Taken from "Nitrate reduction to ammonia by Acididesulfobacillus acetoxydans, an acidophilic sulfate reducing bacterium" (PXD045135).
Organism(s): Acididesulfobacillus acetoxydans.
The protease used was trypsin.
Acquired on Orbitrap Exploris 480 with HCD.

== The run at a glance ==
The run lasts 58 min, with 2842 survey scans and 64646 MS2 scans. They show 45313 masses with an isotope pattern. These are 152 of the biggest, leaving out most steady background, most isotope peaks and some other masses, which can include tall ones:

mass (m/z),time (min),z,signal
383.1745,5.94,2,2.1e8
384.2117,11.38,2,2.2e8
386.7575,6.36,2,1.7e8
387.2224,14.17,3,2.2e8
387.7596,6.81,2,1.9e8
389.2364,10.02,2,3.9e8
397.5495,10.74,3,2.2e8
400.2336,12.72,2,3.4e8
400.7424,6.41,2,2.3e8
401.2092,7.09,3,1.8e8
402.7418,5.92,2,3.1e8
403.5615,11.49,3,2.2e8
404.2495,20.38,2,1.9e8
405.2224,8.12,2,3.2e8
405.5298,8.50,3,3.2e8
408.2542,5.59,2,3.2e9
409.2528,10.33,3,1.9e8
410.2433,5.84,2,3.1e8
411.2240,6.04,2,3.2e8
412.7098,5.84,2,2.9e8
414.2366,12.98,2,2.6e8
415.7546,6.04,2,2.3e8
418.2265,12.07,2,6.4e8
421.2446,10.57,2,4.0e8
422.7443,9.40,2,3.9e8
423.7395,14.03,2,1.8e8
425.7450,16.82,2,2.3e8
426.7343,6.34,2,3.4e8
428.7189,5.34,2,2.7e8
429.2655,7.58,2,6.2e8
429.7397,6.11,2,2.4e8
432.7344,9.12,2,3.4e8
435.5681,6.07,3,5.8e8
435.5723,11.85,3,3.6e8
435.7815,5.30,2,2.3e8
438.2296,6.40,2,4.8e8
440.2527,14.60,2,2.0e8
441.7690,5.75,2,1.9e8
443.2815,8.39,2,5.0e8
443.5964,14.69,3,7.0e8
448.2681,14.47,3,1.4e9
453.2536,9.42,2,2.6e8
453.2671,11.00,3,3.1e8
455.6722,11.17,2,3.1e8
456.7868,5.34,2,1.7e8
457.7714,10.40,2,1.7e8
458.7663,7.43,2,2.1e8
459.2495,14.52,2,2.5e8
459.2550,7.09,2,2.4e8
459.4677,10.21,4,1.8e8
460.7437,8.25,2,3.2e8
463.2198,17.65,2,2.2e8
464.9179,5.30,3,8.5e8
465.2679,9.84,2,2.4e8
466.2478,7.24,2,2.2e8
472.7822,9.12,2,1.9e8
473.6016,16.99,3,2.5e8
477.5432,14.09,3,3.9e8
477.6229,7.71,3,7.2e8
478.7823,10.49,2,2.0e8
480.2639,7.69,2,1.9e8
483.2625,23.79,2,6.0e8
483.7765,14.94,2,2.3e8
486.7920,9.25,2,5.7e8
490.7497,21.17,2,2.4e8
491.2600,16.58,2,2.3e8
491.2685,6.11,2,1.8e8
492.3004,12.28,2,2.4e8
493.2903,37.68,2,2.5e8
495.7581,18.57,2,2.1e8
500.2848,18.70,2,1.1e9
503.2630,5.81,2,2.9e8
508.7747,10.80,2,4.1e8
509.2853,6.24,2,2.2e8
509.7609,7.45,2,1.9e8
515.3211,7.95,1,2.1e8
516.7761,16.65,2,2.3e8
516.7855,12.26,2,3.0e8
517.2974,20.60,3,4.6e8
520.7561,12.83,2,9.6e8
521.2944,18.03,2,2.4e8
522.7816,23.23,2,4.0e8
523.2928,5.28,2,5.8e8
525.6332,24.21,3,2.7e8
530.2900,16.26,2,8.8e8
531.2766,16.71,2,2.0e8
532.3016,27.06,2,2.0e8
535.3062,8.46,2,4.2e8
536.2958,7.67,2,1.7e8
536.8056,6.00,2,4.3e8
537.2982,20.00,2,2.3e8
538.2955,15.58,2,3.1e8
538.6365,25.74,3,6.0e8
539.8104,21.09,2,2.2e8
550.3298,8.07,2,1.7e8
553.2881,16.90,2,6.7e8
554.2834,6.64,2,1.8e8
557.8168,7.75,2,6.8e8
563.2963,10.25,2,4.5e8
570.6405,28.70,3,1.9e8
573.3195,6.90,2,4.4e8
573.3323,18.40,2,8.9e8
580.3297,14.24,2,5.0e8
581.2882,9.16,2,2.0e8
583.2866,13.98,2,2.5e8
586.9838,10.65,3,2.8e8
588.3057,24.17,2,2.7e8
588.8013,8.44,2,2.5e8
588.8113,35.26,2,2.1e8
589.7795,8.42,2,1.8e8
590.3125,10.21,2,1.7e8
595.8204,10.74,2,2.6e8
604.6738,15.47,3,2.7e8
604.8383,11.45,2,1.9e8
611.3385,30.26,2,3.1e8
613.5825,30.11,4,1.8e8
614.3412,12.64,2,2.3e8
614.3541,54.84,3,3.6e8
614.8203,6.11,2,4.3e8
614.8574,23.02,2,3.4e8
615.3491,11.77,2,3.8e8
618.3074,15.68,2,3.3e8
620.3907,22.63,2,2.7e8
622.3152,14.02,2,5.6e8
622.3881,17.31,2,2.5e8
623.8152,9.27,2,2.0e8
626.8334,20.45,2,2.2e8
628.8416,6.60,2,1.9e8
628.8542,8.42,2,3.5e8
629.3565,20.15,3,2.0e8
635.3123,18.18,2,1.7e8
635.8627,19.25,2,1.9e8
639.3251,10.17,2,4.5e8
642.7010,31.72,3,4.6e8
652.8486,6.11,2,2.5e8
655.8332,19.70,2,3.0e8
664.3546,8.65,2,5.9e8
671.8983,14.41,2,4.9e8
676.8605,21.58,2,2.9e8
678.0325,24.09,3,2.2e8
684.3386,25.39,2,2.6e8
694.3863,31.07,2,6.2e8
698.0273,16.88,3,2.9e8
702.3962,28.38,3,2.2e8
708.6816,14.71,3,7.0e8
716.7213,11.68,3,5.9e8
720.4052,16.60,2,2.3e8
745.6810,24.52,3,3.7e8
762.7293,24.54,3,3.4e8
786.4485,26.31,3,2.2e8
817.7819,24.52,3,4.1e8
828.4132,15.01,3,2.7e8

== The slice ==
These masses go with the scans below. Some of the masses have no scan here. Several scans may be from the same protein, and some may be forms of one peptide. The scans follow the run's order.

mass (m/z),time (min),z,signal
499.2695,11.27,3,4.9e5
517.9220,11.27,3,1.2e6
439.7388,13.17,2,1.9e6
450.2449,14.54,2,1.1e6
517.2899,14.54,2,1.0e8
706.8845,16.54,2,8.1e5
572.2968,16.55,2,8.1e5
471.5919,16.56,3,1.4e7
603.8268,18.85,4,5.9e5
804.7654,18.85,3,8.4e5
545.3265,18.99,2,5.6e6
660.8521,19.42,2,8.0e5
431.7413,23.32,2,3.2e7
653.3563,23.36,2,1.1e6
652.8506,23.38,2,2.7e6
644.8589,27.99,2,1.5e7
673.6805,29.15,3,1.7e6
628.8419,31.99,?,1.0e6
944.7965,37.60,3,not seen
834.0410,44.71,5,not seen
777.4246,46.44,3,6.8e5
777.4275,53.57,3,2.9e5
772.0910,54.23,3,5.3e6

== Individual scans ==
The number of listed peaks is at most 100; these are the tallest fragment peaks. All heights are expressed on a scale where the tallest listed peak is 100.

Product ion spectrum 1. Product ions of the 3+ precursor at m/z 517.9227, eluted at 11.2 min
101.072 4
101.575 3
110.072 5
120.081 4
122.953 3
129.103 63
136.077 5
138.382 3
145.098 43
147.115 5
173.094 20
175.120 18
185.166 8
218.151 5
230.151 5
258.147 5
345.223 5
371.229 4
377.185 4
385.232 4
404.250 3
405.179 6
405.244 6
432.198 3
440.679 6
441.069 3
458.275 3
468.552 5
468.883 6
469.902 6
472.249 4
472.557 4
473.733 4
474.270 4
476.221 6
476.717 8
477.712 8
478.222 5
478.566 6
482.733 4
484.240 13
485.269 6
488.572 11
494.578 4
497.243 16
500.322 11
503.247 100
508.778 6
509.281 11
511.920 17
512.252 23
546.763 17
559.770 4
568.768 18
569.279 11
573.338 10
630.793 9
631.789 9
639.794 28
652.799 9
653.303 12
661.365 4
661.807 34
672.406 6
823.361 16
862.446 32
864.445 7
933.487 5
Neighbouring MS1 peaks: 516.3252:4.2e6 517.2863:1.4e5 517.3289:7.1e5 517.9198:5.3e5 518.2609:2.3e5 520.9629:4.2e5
What it could be:
  TKGEPGTGNVVEAVR plus a calcium ion in place of two protons (+37.947 Da), site not determined, 90%
From: Pyridoxal 5'-phosphate synthase subunit PdxS (pdxS, A0A8S0XAI0)
Assigned peaks:
- y1, 175.120
- b2, 230.151
- y3, 345.223
- b9(2+), 440.679
- y4, 474.270
- y14(3+), 484.240
- precursor-18(3+), 511.920
- precursor-17(3+), 512.252
- y5, 573.338
- b13(2+), 639.794
- y13-18(2+), 652.799
- y13-18(2+) isotope, 653.303
- y13(2+), 661.807
- y6, 672.406

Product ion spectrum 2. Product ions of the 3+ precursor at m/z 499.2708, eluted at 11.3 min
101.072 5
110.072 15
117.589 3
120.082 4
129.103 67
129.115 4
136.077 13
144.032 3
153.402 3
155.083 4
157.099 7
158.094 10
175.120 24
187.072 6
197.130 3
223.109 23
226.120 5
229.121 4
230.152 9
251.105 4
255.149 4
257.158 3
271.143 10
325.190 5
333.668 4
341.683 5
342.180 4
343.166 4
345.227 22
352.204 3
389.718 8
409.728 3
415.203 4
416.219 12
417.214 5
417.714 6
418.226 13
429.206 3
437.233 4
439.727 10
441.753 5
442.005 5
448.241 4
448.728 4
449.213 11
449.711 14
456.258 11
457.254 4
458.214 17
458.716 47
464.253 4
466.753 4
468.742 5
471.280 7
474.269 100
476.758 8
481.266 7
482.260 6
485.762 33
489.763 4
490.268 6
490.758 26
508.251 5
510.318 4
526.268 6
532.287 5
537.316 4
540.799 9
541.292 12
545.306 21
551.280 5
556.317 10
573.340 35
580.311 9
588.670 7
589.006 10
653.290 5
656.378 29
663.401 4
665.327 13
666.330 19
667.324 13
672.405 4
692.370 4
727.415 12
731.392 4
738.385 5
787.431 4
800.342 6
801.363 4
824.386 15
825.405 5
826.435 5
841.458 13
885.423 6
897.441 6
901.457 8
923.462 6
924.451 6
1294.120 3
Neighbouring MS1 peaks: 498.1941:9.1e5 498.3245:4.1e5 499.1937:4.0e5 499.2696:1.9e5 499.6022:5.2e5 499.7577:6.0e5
Against scan 1, the neutral mass is about 55.96 Da lighter. Shared peaks include that scan's b2, y1, y3, y4, y5 and y6.
What it could be:
  TKGEPGT[Dehydrated]GNVVEAVR, 85%
From: Pyridoxal 5'-phosphate synthase subunit PdxS (pdxS, A0A8S0XAI0)
Assigned peaks:
- imm. R, 129.115
- y1-17, 158.094
- y1, 175.120
- b2, 230.152
- internal GNV, 271.143
- y3, 345.227
- b4, 416.219
- y4-18, 456.258
- y4, 474.269
- internal PGT[Dehydrated]GNV, 508.251
- y11-17(2+), 532.287
- y11(2+), 540.799
- y5-17, 556.317
- y5, 573.340
- y6, 672.405
- b9, 824.386
- b10, 923.462

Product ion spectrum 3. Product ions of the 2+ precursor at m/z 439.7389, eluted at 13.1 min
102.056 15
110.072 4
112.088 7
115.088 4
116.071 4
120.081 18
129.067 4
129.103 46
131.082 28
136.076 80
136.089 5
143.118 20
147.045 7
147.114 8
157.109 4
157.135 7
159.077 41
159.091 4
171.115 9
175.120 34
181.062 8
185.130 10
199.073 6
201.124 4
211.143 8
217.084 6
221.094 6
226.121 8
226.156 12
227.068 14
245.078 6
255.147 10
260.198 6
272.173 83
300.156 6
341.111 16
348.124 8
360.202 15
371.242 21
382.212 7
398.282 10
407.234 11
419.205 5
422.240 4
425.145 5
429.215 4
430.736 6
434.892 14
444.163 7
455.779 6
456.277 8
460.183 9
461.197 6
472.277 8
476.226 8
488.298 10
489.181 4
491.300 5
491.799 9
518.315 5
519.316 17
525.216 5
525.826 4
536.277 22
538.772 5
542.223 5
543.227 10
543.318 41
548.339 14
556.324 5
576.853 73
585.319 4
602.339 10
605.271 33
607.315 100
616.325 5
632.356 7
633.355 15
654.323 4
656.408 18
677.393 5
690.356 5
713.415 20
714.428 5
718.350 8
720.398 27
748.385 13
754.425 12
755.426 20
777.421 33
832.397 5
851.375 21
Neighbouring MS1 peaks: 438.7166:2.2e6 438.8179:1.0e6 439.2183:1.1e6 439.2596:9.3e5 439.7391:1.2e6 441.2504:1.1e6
What it could be:
  TGLAEM[Oxidation]LK, 99%
From: Pyridoxal 5'-phosphate synthase subunit PdxS (pdxS, A0A8S0XAI0)
Assigned peaks:
- imm. E, 102.056
- y1-18, 129.103
- a2, 131.082
- y1, 147.114
- b2, 159.077
- y2, 260.198
- internal AEM[Oxidation], 348.124
- y3, 407.234
- precursor-18(2+), 430.736
- y4-64, 472.277
- y4, 536.277
- y5-64, 543.318
- y5, 607.315
- y6, 720.398
- y7, 777.421

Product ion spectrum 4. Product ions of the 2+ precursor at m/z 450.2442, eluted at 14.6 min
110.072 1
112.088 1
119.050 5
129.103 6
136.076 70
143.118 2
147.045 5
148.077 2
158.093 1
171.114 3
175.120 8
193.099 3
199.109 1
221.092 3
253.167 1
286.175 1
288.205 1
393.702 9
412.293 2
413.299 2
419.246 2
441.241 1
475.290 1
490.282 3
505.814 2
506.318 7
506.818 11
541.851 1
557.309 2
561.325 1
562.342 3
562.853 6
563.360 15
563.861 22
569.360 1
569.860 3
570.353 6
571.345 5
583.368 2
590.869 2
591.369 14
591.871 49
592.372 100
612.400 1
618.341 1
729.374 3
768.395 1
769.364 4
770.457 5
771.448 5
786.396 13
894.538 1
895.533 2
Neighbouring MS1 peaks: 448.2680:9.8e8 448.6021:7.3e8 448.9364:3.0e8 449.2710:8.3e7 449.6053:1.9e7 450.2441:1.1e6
What it could be:
  IGE[Dehydrated]GAAMIR, 40%
From: Pyridoxal 5'-phosphate synthase subunit PdxS (pdxS, A0A8S0XAI0), if the peptide is right
Assigned peaks:
- imm. R-17, 112.088
- a2, 143.118
- y1-17, 158.093
- b2, 171.114
- y1, 175.120
- y2, 288.205
- y8(2+), 393.702
- y3, 419.246
- precursor-18(2+), 441.241
- y4, 490.282
- y5, 561.325
- y6, 618.341
- y7, 729.374
- y8-17, 769.364
- y8, 786.396

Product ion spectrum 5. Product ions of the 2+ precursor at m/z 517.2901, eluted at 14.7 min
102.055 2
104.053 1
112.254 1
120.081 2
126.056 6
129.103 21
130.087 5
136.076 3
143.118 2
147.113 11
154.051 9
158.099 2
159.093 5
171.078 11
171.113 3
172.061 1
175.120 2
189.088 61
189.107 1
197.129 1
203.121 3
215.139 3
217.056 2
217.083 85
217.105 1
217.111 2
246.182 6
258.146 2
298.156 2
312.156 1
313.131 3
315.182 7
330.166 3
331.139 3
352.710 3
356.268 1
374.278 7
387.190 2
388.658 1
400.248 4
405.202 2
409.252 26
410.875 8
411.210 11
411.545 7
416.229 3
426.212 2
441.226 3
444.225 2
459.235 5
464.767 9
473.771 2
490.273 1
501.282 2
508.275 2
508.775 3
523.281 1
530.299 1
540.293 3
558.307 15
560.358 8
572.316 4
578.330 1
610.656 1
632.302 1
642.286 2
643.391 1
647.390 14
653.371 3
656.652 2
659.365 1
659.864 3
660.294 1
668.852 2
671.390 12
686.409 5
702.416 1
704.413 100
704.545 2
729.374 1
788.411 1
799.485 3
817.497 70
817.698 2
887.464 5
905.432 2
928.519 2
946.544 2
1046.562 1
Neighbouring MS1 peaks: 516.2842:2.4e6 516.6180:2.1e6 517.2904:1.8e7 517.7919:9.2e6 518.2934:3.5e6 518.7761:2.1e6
What it could be:
  SEIGSWKVK, 99%
From: Pyridoxal 5'-phosphate synthase subunit PdxS (pdxS, A0A8S0XAI0)
Assigned peaks:
- imm. E, 102.055
- y1-18, 129.103
- y1-17, 130.087
- internal IG-28, 143.118
- y1, 147.113
- imm. W, 159.093
- internal IG, 171.113
- a2, 189.088
- b2, 217.083
- y2, 246.182
- internal IGS, 258.146
- b3-18, 312.156
- internal GSW-18, 313.131
- internal WK, 315.182
- b3, 330.166
- internal GSW, 331.139
- y6(2+), 352.710
- y3-18, 356.268
- y3, 374.278
- b4, 387.190
- y7-18(2+), 400.248
- y7(2+), 409.252
- internal IGSW, 444.225
- internal GSWK, 459.235
- y8-18(2+), 464.767
- y8(2+), 473.771
- internal SWKV, 501.282
- precursor-17(2+), 508.775
- y4, 560.358
- b6-18, 642.286
- y5, 647.390
- y6-18, 686.409
- y6, 704.413
- y7-18, 799.485
- y7, 817.497
- b8, 887.464
- y8, 946.544

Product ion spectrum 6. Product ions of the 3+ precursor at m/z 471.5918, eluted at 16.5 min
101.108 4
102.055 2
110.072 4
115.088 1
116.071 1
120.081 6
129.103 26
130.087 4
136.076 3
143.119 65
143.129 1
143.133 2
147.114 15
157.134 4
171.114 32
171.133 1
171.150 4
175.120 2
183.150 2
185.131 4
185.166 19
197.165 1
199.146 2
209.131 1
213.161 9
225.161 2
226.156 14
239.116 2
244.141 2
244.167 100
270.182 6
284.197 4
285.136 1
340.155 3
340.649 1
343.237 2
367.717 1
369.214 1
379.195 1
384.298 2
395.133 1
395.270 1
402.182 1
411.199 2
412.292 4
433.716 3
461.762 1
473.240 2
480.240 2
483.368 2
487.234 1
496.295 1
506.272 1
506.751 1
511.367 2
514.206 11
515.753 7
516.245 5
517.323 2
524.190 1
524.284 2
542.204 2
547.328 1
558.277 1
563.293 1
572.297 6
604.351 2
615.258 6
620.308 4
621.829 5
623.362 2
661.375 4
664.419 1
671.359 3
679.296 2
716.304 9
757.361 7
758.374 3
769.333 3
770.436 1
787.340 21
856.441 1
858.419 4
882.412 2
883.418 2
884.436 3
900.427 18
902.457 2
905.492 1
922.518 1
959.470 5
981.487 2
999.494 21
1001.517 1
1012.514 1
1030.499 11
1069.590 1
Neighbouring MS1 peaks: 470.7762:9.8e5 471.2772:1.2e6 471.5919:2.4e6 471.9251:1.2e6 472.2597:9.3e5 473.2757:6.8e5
What it could be:
  AVVLATTHFNDPK, 99%
From: Pyridoxal 5'-phosphate synthase subunit PdxS (pdxS, A0A8S0XAI0)
Assigned peaks:
- imm. K, 101.108
- imm. H, 110.072
- imm. F, 120.081
- y1-18, 129.103
- y1-17, 130.087
- a2, 143.119
- y1, 147.114
- internal LA-28, 157.134
- b2, 171.114
- internal VV-28, 171.150
- internal LA, 185.131
- internal VL-28, 185.166
- internal VV, 199.146
- internal VL, 213.161
- y2-18, 226.156
- internal TH, 239.116
- y2, 244.167
- b3, 270.182
- internal VLA, 284.197
- internal HF, 285.136
- internal ATTH, 411.199
- b9-18(2+), 461.762
- y4, 473.240
- y8(2+), 480.240
- internal TTHF, 487.234
- y9-18(2+), 506.751
- internal HFND, 514.206
- y9(2+), 515.753
- y10-18(2+), 563.293
- y10(2+), 572.297
- y5, 620.308
- y11(2+), 621.829
- y12(2+), 671.359
- y6, 757.361
- y7, 858.419
- b9-18, 922.518
- y8, 959.470
- y9, 1030.499

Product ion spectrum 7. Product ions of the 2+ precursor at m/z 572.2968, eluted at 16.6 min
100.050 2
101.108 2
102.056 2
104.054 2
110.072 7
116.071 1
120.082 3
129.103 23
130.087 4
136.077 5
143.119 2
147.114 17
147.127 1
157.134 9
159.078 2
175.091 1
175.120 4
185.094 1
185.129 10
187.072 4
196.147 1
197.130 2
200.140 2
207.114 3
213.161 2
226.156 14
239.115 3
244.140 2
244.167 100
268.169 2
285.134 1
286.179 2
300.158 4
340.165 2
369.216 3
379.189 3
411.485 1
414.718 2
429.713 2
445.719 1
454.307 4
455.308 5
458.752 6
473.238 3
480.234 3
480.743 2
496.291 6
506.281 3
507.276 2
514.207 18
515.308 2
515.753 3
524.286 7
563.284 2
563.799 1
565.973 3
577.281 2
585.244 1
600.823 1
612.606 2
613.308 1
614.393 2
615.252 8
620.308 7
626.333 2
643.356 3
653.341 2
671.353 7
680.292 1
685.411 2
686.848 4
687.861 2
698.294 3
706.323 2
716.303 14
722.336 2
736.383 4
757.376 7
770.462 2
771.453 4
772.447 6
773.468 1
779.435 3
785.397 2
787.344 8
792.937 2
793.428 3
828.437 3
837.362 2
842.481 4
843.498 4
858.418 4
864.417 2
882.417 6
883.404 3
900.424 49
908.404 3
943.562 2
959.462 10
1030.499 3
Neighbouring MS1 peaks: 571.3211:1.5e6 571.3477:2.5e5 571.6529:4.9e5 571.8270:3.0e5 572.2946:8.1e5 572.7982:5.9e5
Against scan 6, the neutral mass is about 269.17 Da lighter. Shared peaks include scan 6's y2, y4, y5, y7, y8, y8(2+), y9 and y9(2+).
What it could be:
  LATTHFNDPK, 99%
From: Pyridoxal 5'-phosphate synthase subunit PdxS (pdxS, A0A8S0XAI0)
Assigned peaks:
- imm. K, 101.108
- imm. H, 110.072
- imm. F, 120.082
- y1-18, 129.103
- y1-17, 130.087
- y1, 147.114
- a2, 157.134
- b2, 185.129
- y2-18, 226.156
- internal TH, 239.115
- y2, 244.167
- b3-18, 268.169
- internal HF, 285.134
- b3, 286.179
- internal TTH, 340.165
- b4-18, 369.216
- y6(2+), 379.189
- y7(2+), 429.713
- y4, 473.238
- y8(2+), 480.234
- a5, 496.291
- internal HFND, 514.207
- y9(2+), 515.753
- b5, 524.286
- y5, 620.308
- a6, 643.356
- b6-18, 653.341
- b6, 671.353
- b7, 785.397
- y7, 858.418
- b8-18, 882.417
- b8-17, 883.404
- b8, 900.424
- y8, 959.462
- y9, 1030.499

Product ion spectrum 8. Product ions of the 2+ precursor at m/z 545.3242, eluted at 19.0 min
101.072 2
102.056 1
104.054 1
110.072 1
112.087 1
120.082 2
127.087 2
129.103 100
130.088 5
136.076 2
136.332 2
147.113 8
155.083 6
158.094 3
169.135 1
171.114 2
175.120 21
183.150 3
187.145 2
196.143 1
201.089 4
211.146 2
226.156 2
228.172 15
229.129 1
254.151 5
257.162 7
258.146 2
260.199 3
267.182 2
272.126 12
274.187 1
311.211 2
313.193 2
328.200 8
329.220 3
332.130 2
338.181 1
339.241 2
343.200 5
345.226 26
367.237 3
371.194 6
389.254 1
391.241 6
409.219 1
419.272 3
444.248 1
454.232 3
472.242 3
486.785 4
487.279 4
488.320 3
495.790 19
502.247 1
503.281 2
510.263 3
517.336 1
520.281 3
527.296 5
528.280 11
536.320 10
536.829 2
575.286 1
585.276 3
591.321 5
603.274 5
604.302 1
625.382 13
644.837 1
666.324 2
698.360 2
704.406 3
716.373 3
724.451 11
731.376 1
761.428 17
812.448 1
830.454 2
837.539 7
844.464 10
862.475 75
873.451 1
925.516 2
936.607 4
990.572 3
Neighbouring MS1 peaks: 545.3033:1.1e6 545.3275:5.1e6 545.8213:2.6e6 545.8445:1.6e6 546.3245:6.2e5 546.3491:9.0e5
What it could be:
  VKTGLAEMLK, 99%
From: Pyridoxal 5'-phosphate synthase subunit PdxS (pdxS, A0A8S0XAI0)
Assigned peaks:
- imm. E, 102.056
- imm. M, 104.054
- y1-18, 129.103
- y1-17, 130.088
- y1, 147.113
- b2-17, 211.146
- b2, 228.172
- y2, 260.199
- b3-18, 311.211
- b3, 329.220
- internal AEM, 332.130
- internal TGLA, 343.200
- internal GLAE, 371.194
- y3, 391.241
- y9-18(2+), 486.785
- y9-17(2+), 487.279
- y9(2+), 495.790
- y4, 520.281
- precursor-18(2+), 536.320
- y5, 591.321
- y6, 704.406
- y7, 761.428
- b8, 830.454
- y8-18, 844.464
- y8, 862.475
- b9-18, 925.516
- y9, 990.572
Probable second peptide in the scan: GPVLVHVLTR (2+), giving b2 155.083, y1 175.120, b3 254.151, b4 367.237, y3 389.254, y4 488.320, y5 625.382, y6 724.451, y7 837.539, y8 936.607

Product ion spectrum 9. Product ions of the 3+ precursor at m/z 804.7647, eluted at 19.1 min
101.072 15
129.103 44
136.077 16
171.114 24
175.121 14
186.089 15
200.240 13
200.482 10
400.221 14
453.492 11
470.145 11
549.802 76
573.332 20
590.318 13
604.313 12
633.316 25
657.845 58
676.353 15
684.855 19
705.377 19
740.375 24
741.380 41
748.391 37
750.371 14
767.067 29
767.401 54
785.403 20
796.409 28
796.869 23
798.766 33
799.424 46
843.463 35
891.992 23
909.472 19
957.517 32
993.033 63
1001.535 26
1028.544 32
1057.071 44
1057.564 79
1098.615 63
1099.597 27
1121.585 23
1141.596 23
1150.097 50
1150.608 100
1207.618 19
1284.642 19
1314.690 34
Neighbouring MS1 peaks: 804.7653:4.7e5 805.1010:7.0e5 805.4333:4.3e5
What it could be:
  IGEGAAMIRTKGEPGTGNVVEAVR, 99%
From: Pyridoxal 5'-phosphate synthase subunit PdxS (pdxS, A0A8S0XAI0)
Assigned peaks:
- b2, 171.114
- y1, 175.121
- y11(2+), 549.802
- y5, 573.332
- b13(2+), 657.845
- y15-18(2+), 748.391
- y23(3+), 767.067
- y23(3+) isotope, 767.401
- b16(2+), 785.403
- precursor-18(3+), 798.766
- y8, 843.463
- y17(2+), 891.992
- y18(2+), 957.517
- y19(2+), 993.033
- y10, 1001.535
- y20(2+), 1028.544
- y21(2+), 1057.071
- y21(2+) isotope, 1057.564
- y22(2+), 1121.585
- y23-17(2+), 1141.596
- y23(2+), 1150.097
- y23(2+) isotope, 1150.608
- y13, 1284.642
- b13, 1314.690

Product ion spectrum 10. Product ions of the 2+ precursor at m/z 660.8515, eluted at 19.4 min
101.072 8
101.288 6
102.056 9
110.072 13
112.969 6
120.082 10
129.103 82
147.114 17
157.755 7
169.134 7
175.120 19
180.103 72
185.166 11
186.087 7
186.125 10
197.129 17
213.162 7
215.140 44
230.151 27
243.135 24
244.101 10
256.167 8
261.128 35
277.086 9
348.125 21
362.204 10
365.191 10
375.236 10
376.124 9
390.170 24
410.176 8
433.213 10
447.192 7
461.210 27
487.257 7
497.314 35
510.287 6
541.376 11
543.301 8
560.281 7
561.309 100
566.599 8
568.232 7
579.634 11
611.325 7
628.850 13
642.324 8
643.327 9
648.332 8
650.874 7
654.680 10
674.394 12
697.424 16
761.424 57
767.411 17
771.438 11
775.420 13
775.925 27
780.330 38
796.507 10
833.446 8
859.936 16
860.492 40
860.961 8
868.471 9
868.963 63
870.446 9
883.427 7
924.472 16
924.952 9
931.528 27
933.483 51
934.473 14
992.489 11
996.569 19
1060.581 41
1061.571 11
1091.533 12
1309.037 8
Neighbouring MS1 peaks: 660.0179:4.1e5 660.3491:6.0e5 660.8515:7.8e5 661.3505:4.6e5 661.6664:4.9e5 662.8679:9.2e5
What it could be:
  IM[Oxidation]EAVSIPVM[Oxidation]AK, 99%
From: Pyridoxal 5'-phosphate synthase subunit PdxS (pdxS, A0A8S0XAI0)
Assigned peaks:
- imm. E, 102.056
- y1-18, 129.103
- y1, 147.114
- b2-64, 197.129
- b2, 261.128
- internal M[Oxidation]EA, 348.125
- y3, 365.191
- b3, 390.170
- a4, 433.213
- internal M[Oxidation]EAV, 447.192
- b4, 461.210
- y5-64, 497.314
- b5, 560.281
- y5, 561.309
- precursor-64(2+), 628.850
- y6, 674.394
- y7-64, 697.424
- y7, 761.424
- y8, 860.492
- y9, 931.528
- y10, 1060.581

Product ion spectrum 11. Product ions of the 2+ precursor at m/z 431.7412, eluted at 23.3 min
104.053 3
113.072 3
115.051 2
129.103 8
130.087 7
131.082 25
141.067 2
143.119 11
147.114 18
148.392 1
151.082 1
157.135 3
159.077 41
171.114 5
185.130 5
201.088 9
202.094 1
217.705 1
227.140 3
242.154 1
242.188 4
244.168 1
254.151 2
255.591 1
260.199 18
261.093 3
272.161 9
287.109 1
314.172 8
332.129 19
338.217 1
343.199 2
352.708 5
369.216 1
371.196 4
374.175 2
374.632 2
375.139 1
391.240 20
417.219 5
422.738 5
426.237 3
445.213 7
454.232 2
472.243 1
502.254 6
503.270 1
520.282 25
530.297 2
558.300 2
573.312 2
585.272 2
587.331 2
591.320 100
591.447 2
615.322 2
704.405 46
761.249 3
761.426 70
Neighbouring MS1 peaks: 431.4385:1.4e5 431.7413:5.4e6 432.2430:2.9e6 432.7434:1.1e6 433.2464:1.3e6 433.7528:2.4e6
Compared with scan 3, this peptide measures about 16.00 Da lighter. Shared peaks include that scan's b2, y1 and y2. Moved by the same mass: that scan's y3 to 391.240, y4 to 520.282, y5 to 591.320, y6 to 704.405, y7 to 761.426.
What it could be:
  TGLAEMLK, 99%
From: Pyridoxal 5'-phosphate synthase subunit PdxS (pdxS, A0A8S0XAI0)
Assigned peaks:
- imm. M, 104.053
- y1-18, 129.103
- y1-17, 130.087
- a2, 131.082
- b2-18, 141.067
- internal GL-28, 143.119
- y1, 147.114
- internal LA-28, 157.135
- b2, 159.077
- internal GL, 171.114
- internal LA, 185.130
- internal AE, 201.088
- y2-18, 242.188
- a3, 244.168
- b3-18, 254.151
- y2, 260.199
- internal EM, 261.093
- b3, 272.161
- internal LAE, 314.172
- internal AEM, 332.129
- b4, 343.199
- y6(2+), 352.708
- internal GLAE, 371.196
- internal EML, 374.175
- y3, 391.240
- precursor-18(2+), 422.738
- internal LAEM, 445.213
- b5-18, 454.232
- b5, 472.243
- y4, 520.282
- y5-18, 573.312
- b6-18, 585.272
- y5, 591.320
- y6, 704.405
- y7, 761.426

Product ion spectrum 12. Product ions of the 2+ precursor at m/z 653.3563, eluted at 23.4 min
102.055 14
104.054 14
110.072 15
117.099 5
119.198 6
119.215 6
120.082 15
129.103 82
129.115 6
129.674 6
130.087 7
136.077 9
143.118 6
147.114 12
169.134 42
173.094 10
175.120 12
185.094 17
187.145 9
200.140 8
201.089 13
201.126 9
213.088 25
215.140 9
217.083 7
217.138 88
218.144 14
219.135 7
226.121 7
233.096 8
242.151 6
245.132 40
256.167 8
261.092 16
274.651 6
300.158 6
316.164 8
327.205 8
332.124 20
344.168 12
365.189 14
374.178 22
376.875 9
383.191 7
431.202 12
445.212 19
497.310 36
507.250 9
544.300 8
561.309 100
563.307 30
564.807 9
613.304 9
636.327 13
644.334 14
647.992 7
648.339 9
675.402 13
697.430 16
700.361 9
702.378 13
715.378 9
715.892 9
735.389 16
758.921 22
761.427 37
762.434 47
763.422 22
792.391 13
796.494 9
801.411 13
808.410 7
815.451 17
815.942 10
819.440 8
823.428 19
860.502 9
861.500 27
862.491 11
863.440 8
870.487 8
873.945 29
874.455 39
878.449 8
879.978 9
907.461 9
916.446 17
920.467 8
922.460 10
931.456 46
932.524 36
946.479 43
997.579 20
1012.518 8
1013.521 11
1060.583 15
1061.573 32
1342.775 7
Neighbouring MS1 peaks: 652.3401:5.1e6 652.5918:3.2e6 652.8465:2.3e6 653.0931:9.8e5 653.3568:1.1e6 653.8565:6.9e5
What it could be:
  IMEAVSIPVM[Oxidation]AK isolated at M+1, 99%
From: Pyridoxal 5'-phosphate synthase subunit PdxS (pdxS, A0A8S0XAI0)
Assigned peaks:
- imm. E, 102.055
- imm. M, 104.054
- y1-18, 129.103
- y1-17, 130.087
- y1, 147.114
- y2-18, 200.140
- y2-17, 201.126
- a2, 217.138
- b2, 245.132
- internal EAV, 300.158
- internal PVM[Oxidation], 344.168
- y3, 365.189
- b3, 374.178
- internal MEAV, 431.202
- b4, 445.212
- y5-64, 497.310
- y5, 561.309
- b6-18, 613.304
- precursor-17(2+), 644.334
- y7-64, 697.430
- y7, 761.427
- y7 isotope, 762.434
- y8-64, 796.494
- b8-18, 823.428
- y8, 860.502
- y8 isotope, 861.500
- y10, 1060.583

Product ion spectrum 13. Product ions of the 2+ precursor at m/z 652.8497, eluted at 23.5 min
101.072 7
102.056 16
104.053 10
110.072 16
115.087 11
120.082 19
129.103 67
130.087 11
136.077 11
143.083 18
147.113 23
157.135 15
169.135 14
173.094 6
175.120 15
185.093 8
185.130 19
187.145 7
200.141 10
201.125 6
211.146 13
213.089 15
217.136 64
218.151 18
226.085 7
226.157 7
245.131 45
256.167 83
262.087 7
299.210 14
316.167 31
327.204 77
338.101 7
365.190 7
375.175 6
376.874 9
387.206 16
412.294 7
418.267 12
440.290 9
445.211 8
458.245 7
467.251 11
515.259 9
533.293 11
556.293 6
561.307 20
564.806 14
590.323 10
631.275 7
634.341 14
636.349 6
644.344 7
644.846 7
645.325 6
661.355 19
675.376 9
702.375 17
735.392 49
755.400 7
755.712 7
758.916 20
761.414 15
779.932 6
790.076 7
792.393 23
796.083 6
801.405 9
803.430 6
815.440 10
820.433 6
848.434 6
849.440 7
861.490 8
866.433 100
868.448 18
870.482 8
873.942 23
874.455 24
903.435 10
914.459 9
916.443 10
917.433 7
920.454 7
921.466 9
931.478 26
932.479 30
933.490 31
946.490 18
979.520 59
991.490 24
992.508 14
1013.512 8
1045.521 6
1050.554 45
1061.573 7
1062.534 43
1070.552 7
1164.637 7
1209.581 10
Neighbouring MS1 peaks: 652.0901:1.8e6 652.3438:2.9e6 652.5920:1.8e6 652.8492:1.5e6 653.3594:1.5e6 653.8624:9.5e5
Compared with scan 10, this peptide measures about 16.00 Da lighter. The peaks in common include scan 10's y1, y3, y5 and y7. Moved by the same mass: that scan's b2 to 245.131, b4 to 445.211.
What it could be:
  IMEAVSIPVM[Oxidation]AK, 90%
From: Pyridoxal 5'-phosphate synthase subunit PdxS (pdxS, A0A8S0XAI0)
Assigned peaks:
- imm. E, 102.056
- imm. M, 104.053
- y1-18, 129.103
- y1-17, 130.087
- y1, 147.113
- y2-18, 200.141
- y2-17, 201.125
- a2, 217.136
- y2, 218.151
- b2, 245.131
- y3, 365.190
- b4, 445.211
- y5, 561.307
- precursor-17(2+), 644.344
- precursor-17(2+) isotope, 644.846
- y7, 761.414
Probable second peptide in the scan: AALAIMTTDTVAK (2+), giving b2 143.083, b3 256.167, b4 327.204, y4 418.267, b5 440.290, y5 533.293, y6 634.341, y7 735.392, y8 866.433, y9 979.520, y10 1050.554

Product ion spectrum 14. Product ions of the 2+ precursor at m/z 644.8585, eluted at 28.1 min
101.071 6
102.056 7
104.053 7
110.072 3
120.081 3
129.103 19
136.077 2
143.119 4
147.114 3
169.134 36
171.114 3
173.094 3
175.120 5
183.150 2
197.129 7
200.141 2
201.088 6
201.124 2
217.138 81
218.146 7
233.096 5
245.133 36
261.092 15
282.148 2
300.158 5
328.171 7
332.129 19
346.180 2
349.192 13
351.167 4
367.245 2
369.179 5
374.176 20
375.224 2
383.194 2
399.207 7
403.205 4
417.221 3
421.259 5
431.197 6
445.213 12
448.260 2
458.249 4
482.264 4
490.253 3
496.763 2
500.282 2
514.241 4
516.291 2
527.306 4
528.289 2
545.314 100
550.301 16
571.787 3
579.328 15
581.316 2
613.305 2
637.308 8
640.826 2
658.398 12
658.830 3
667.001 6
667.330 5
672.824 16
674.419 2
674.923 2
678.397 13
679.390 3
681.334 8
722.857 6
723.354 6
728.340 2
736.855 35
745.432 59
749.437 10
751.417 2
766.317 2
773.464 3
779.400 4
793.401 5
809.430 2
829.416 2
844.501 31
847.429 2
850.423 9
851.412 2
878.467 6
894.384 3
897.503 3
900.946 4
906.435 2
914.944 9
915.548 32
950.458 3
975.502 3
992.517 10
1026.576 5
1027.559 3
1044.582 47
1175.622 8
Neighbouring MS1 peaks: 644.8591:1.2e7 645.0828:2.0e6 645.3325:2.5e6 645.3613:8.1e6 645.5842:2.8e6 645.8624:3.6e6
Compared with scan 13, this peptide measures about 15.98 Da lighter. Recurring here: scan 13's b2, b4 and y1. Moved by the same mass: scan 13's y5 to 545.314, y7 to 745.432.
What it could be:
  IMEAVSIPVMAK, 99%
From: Pyridoxal 5'-phosphate synthase subunit PdxS (pdxS, A0A8S0XAI0)
Assigned peaks:
- imm. E, 102.056
- imm. M, 104.053
- y1-18, 129.103
- internal AV-28, 143.119
- y1, 147.114
- internal PV-28, 169.134
- internal AV, 171.114
- internal EA-28, 173.094
- internal PV, 197.129
- y2-18, 200.141
- internal EA, 201.088
- y2-17, 201.124
- a2, 217.138
- internal ME-28, 233.096
- b2, 245.133
- internal ME, 261.092
- internal EAV-18, 282.148
- internal EAV, 300.158
- internal PVM, 328.171
- internal MEA, 332.129
- a3, 346.180
- y3, 349.192
- b3, 374.176
- internal PVMA, 399.207
- a4, 417.221
- internal MEAV, 431.197
- b4, 445.213
- y4, 448.260
- y5-17, 528.289
- y5, 545.314
- b6-18, 613.305
- y6, 658.398
- y7, 745.432
- y8, 844.501
- y10-18, 1026.576
- y10-17, 1027.559
- y10, 1044.582
- y11, 1175.622
Probable second peptide in the scan: PIRPDERDYMAQINEAKEFVR (4+), giving y1 175.120, b3 367.245, y3 421.259, y4 550.301, b5 579.328, y5 678.397, y6 749.437, y8 992.517

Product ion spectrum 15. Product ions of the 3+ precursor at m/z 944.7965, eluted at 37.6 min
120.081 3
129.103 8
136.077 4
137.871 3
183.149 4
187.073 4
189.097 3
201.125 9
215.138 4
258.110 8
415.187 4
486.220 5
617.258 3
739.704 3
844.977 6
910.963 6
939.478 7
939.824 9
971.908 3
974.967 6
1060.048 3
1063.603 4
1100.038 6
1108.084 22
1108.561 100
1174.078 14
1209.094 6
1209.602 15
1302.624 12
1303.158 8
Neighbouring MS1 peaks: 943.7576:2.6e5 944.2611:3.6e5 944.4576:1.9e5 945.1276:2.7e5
What it could be:
  DLGEAMPGLEISTIAEN[Deamidated]QRMQERGW, 25%
  DLGEAMPGLEISTIAENQ[Deamidated]RMQERGW, 15%
  DLGEAMPGLEISTIAENQRMQ[Deamidated]ERGW, 15%
Localization is not certain.
From: Pyridoxal 5'-phosphate synthase subunit PdxS (pdxS, A0A8S0XAI0), if the peptide is right
Assigned peaks (first sequence):
- internal GE, 187.073
- a2, 201.125
- internal QE, 258.110
- b4, 415.187
- b5, 486.220
- b6, 617.258
- y16(2+), 974.967
- y19-17(2+), 1100.038
- y19(2+), 1108.561
- y20(2+), 1174.078
- y21(2+), 1209.602
- y23(2+), 1302.624

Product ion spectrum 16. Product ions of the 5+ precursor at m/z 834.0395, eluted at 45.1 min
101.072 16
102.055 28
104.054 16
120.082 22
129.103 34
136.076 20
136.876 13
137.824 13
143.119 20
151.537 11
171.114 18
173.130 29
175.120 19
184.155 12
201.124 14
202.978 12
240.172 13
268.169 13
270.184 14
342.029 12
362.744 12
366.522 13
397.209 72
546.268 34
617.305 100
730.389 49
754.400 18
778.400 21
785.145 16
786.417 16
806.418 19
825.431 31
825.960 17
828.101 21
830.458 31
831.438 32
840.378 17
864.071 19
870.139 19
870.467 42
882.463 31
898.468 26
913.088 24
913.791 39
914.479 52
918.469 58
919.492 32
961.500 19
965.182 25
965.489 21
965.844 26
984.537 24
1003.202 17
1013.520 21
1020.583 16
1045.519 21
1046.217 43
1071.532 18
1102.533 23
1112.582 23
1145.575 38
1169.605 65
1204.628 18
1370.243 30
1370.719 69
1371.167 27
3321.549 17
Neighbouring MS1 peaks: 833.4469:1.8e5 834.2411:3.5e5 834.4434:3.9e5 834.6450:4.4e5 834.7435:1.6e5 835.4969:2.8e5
What it could be:
  AVVLATTHFNDPKTLADISKDLGEAMPGLEISTIAENQR, 90%
From: Pyridoxal 5'-phosphate synthase subunit PdxS (pdxS, A0A8S0XAI0)
Assigned peaks:
- imm. Q, 101.072
- imm. E, 102.055
- imm. M, 104.054
- imm. F, 120.082
- a2, 143.119
- b2, 171.114
- y1, 175.120
- internal PGL, 268.169
- b3, 270.184
- internal PGLE, 397.209
- y4, 546.268
- y5, 617.305
- y6, 730.389
- y15-18(2+), 806.418
- y7, 831.438
- b25(3+), 870.139
- b25(3+) isotope, 870.467
- y8, 918.469
- b28(3+), 965.182
- y19-18(2+), 1013.520
- b32(3+), 1112.582
- b11, 1169.605
- y33(3+), 1204.628

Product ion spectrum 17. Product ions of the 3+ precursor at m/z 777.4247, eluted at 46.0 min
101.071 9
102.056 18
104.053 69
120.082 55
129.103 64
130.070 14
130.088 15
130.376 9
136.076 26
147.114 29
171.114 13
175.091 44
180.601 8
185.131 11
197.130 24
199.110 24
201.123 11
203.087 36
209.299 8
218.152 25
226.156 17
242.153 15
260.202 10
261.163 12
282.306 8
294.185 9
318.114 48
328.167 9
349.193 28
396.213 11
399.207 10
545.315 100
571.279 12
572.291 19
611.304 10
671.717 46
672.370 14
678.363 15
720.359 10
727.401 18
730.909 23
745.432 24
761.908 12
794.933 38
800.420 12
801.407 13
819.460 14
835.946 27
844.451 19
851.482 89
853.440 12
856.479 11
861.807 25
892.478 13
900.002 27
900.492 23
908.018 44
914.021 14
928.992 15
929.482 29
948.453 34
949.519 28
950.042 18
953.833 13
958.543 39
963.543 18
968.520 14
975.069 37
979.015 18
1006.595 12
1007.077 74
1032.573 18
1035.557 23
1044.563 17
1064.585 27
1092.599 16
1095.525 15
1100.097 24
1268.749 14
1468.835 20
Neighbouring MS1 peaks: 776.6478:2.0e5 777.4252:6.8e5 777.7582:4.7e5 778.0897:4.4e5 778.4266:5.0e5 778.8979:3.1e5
Compared with scan 14, this peptide measures about 1041.55 Da heavier. The peaks in common include that scan's y1, y3, y5, y7 and y10.
What it could be:
  MADPTIIQRIM[Oxidation]EAVSIPVMAK, 90%
From: Pyridoxal 5'-phosphate synthase subunit PdxS (pdxS, A0A8S0XAI0)
Assigned peaks:
- imm. Q, 101.071
- imm. E, 102.056
- imm. M, 104.053
- y1-18, 129.103
- y1-17, 130.088
- y1, 147.114
- internal AV, 171.114
- a2, 175.091
- internal PV, 197.130
- internal PT, 199.110
- y2-17, 201.123
- b2, 203.087
- y2, 218.152
- internal IQ, 242.153
- b3, 318.114
- y3, 349.193
- internal PVMA, 399.207
- y5, 545.315
- y18(3+), 671.717
- y13(2+), 730.909
- y7, 745.432
- y14(2+), 794.933
- y15(2+), 851.482
- y16(2+), 908.018
- y17-18(2+), 949.519
- y17-17(2+), 950.042
- y17(2+), 958.543
- y18-64(2+), 975.069
- y18(2+), 1007.077
- y10, 1044.563
- y19(2+), 1064.585
- y20(2+), 1100.097

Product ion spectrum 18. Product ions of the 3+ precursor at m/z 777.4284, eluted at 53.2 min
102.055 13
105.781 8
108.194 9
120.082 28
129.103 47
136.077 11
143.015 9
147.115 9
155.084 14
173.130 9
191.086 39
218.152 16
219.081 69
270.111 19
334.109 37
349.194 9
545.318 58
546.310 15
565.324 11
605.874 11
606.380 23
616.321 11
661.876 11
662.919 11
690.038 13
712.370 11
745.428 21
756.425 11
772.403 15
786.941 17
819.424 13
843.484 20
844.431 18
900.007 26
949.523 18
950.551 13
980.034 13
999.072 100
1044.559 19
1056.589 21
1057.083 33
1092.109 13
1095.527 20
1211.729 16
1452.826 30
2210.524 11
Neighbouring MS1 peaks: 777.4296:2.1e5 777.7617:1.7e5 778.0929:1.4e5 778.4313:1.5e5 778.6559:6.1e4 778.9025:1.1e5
Same precursor as scan 17, but 7 min later. A modification may sit on another residue here, which would move the fragments between the two sites. Recurring here: that scan's y1, y2, y3, y5 and y7.
What it could be:
  M[Oxidation]ADPTIIQRIMEAVSIPVMAK, 90%
From: Pyridoxal 5'-phosphate synthase subunit PdxS (pdxS, A0A8S0XAI0)
Assigned peaks:
- imm. E, 102.055
- y1-18, 129.103
- y1, 147.115
- b2-64, 155.084
- a2, 191.086
- y2, 218.152
- b2, 219.081
- b3-64, 270.111
- b3, 334.109
- y3, 349.194
- y5, 545.318
- y7, 745.428
- y14(2+), 786.941
- y15(2+), 843.484
- y17(2+), 950.551
- y18(2+), 999.072
- y19(2+), 1056.589
- y19(2+) isotope, 1057.083
- y20(2+), 1092.109

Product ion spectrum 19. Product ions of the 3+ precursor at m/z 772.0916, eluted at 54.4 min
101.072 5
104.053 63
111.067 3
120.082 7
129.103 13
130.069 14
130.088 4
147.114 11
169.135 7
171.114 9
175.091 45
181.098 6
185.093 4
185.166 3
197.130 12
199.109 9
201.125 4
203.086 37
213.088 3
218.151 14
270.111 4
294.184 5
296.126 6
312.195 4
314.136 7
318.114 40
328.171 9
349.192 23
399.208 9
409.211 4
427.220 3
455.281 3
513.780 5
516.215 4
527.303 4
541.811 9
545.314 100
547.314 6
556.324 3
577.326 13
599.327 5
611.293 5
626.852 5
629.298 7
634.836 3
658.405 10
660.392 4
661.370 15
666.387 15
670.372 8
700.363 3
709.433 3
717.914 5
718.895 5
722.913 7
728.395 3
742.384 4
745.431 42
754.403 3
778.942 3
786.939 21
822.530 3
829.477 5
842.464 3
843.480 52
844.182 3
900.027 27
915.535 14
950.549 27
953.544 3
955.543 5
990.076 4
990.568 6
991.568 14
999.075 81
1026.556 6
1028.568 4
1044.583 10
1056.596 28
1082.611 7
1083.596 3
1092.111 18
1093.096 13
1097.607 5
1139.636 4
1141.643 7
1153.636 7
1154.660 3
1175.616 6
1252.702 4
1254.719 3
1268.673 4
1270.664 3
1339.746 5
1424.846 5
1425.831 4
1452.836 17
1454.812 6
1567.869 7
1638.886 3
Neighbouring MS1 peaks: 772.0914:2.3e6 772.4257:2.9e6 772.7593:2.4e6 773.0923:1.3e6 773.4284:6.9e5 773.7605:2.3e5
Relative to scan 17, the neutral mass is about 16.00 Da lighter. Recurring here: that scan's b2, b3, y1, y2, y3, y5, y7 and y10. Moved by the same mass, divided by the ion's charge: scan 17's y13(2+) to 722.913, y14(2+) to 786.939, y15(2+) to 843.480, y16(2+) to 900.027, y17(2+) to 950.549.
What it could be:
  MADPTIIQRIMEAVSIPVMAK, 99%
From: Pyridoxal 5'-phosphate synthase subunit PdxS (pdxS, A0A8S0XAI0)
Assigned peaks:
- imm. Q, 101.072
- imm. M, 104.053
- y1-18, 129.103
- y1-17, 130.088
- y1, 147.114
- internal PV-28, 169.135
- internal AV, 171.114
- a2, 175.091
- internal PT-18, 181.098
- internal DP-28, 185.093
- internal PV, 197.130
- internal PT, 199.109
- y2-17, 201.125
- b2, 203.086
- internal DP, 213.088
- y2, 218.151
- internal PTI-18, 294.184
- internal DPT-18, 296.126
- internal PTI, 312.195
- internal DPT, 314.136
- b3, 318.114
- internal PVM, 328.171
- y3, 349.192
- internal PVMA, 399.208
- internal DPTI, 427.220
- b9(2+), 513.780
- b5, 516.215
- y5, 545.314
- b6-18, 611.293
- b6, 629.298
- y6, 658.405
- y18(3+), 666.387
- b12(2+), 700.363
- y13(2+), 722.913
- b7, 742.384
- y7, 745.431
- y14(2+), 786.939
- y15(2+), 843.480
- y16(2+), 900.027
- y9, 915.535
- y17(2+), 950.549
- y18-18(2+), 990.076
- y18-17(2+), 990.568
- y18(2+), 999.075
- b9, 1026.556
- y10, 1044.583
- y19(2+), 1056.596
- y20-17(2+), 1083.596
- y20(2+), 1092.111
- b10, 1139.636
- y11, 1175.616
- b11, 1270.664

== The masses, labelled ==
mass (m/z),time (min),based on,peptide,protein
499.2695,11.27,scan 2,TKGEPGT[Dehydrated]GNVVEAVR,pdxS
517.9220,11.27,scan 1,"TKGEPGTGNVVEAVR, carrying a calcium ion in place of two protons (+37.947 Da) at an undetermined site",pdxS
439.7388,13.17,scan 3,TGLAEM[Oxidation]LK,pdxS
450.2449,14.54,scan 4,IGE[Dehydrated]GAAMIR (only a guess),"pdxS, if the peptide is right"
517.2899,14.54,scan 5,SEIGSWKVK,pdxS
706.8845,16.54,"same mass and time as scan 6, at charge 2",AVVLATTHFNDPK,pdxS
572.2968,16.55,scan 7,LATTHFNDPK,pdxS
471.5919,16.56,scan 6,AVVLATTHFNDPK,pdxS
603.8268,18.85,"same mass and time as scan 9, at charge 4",IGEGAAMIRTKGEPGTGNVVEAVR,pdxS
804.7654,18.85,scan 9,IGEGAAMIRTKGEPGTGNVVEAVR,pdxS
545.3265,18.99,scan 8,VKTGLAEMLK,pdxS
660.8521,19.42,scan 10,IM[Oxidation]EAVSIPVM[Oxidation]AK,pdxS
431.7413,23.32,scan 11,TGLAEMLK,pdxS
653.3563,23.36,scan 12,IMEAVSIPVM[Oxidation]AK isolated at M+1,pdxS
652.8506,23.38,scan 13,IMEAVSIPVM[Oxidation]AK,pdxS
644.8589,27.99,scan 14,IMEAVSIPVMAK,pdxS
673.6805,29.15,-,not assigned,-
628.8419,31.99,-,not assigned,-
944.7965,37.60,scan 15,DLGEAMPGLEISTIAEN[Deamidated]QRMQERGW (only a guess),"pdxS, if the peptide is right"
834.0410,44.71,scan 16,AVVLATTHFNDPKTLADISKDLGEAMPGLEISTIAENQR,pdxS
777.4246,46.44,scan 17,MADPTIIQRIM[Oxidation]EAVSIPVMAK,pdxS
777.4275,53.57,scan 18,M[Oxidation]ADPTIIQRIMEAVSIPVMAK,pdxS
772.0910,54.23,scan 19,MADPTIIQRIMEAVSIPVMAK,pdxS

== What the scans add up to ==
- Scans 1, 2, 3, 5, 6, 7, 8, 9, 10, 11, 12, 13, 14, 16, 17, 18 and 19: 10 peptides of Pyridoxal 5'-phosphate synthase subunit PdxS (pdxS, A0A8S0XAI0). These scans cover residues 2-18, 61-81, 139-162 and 250-288 of its 294 residues. Scans 4 and 15 may belong here too.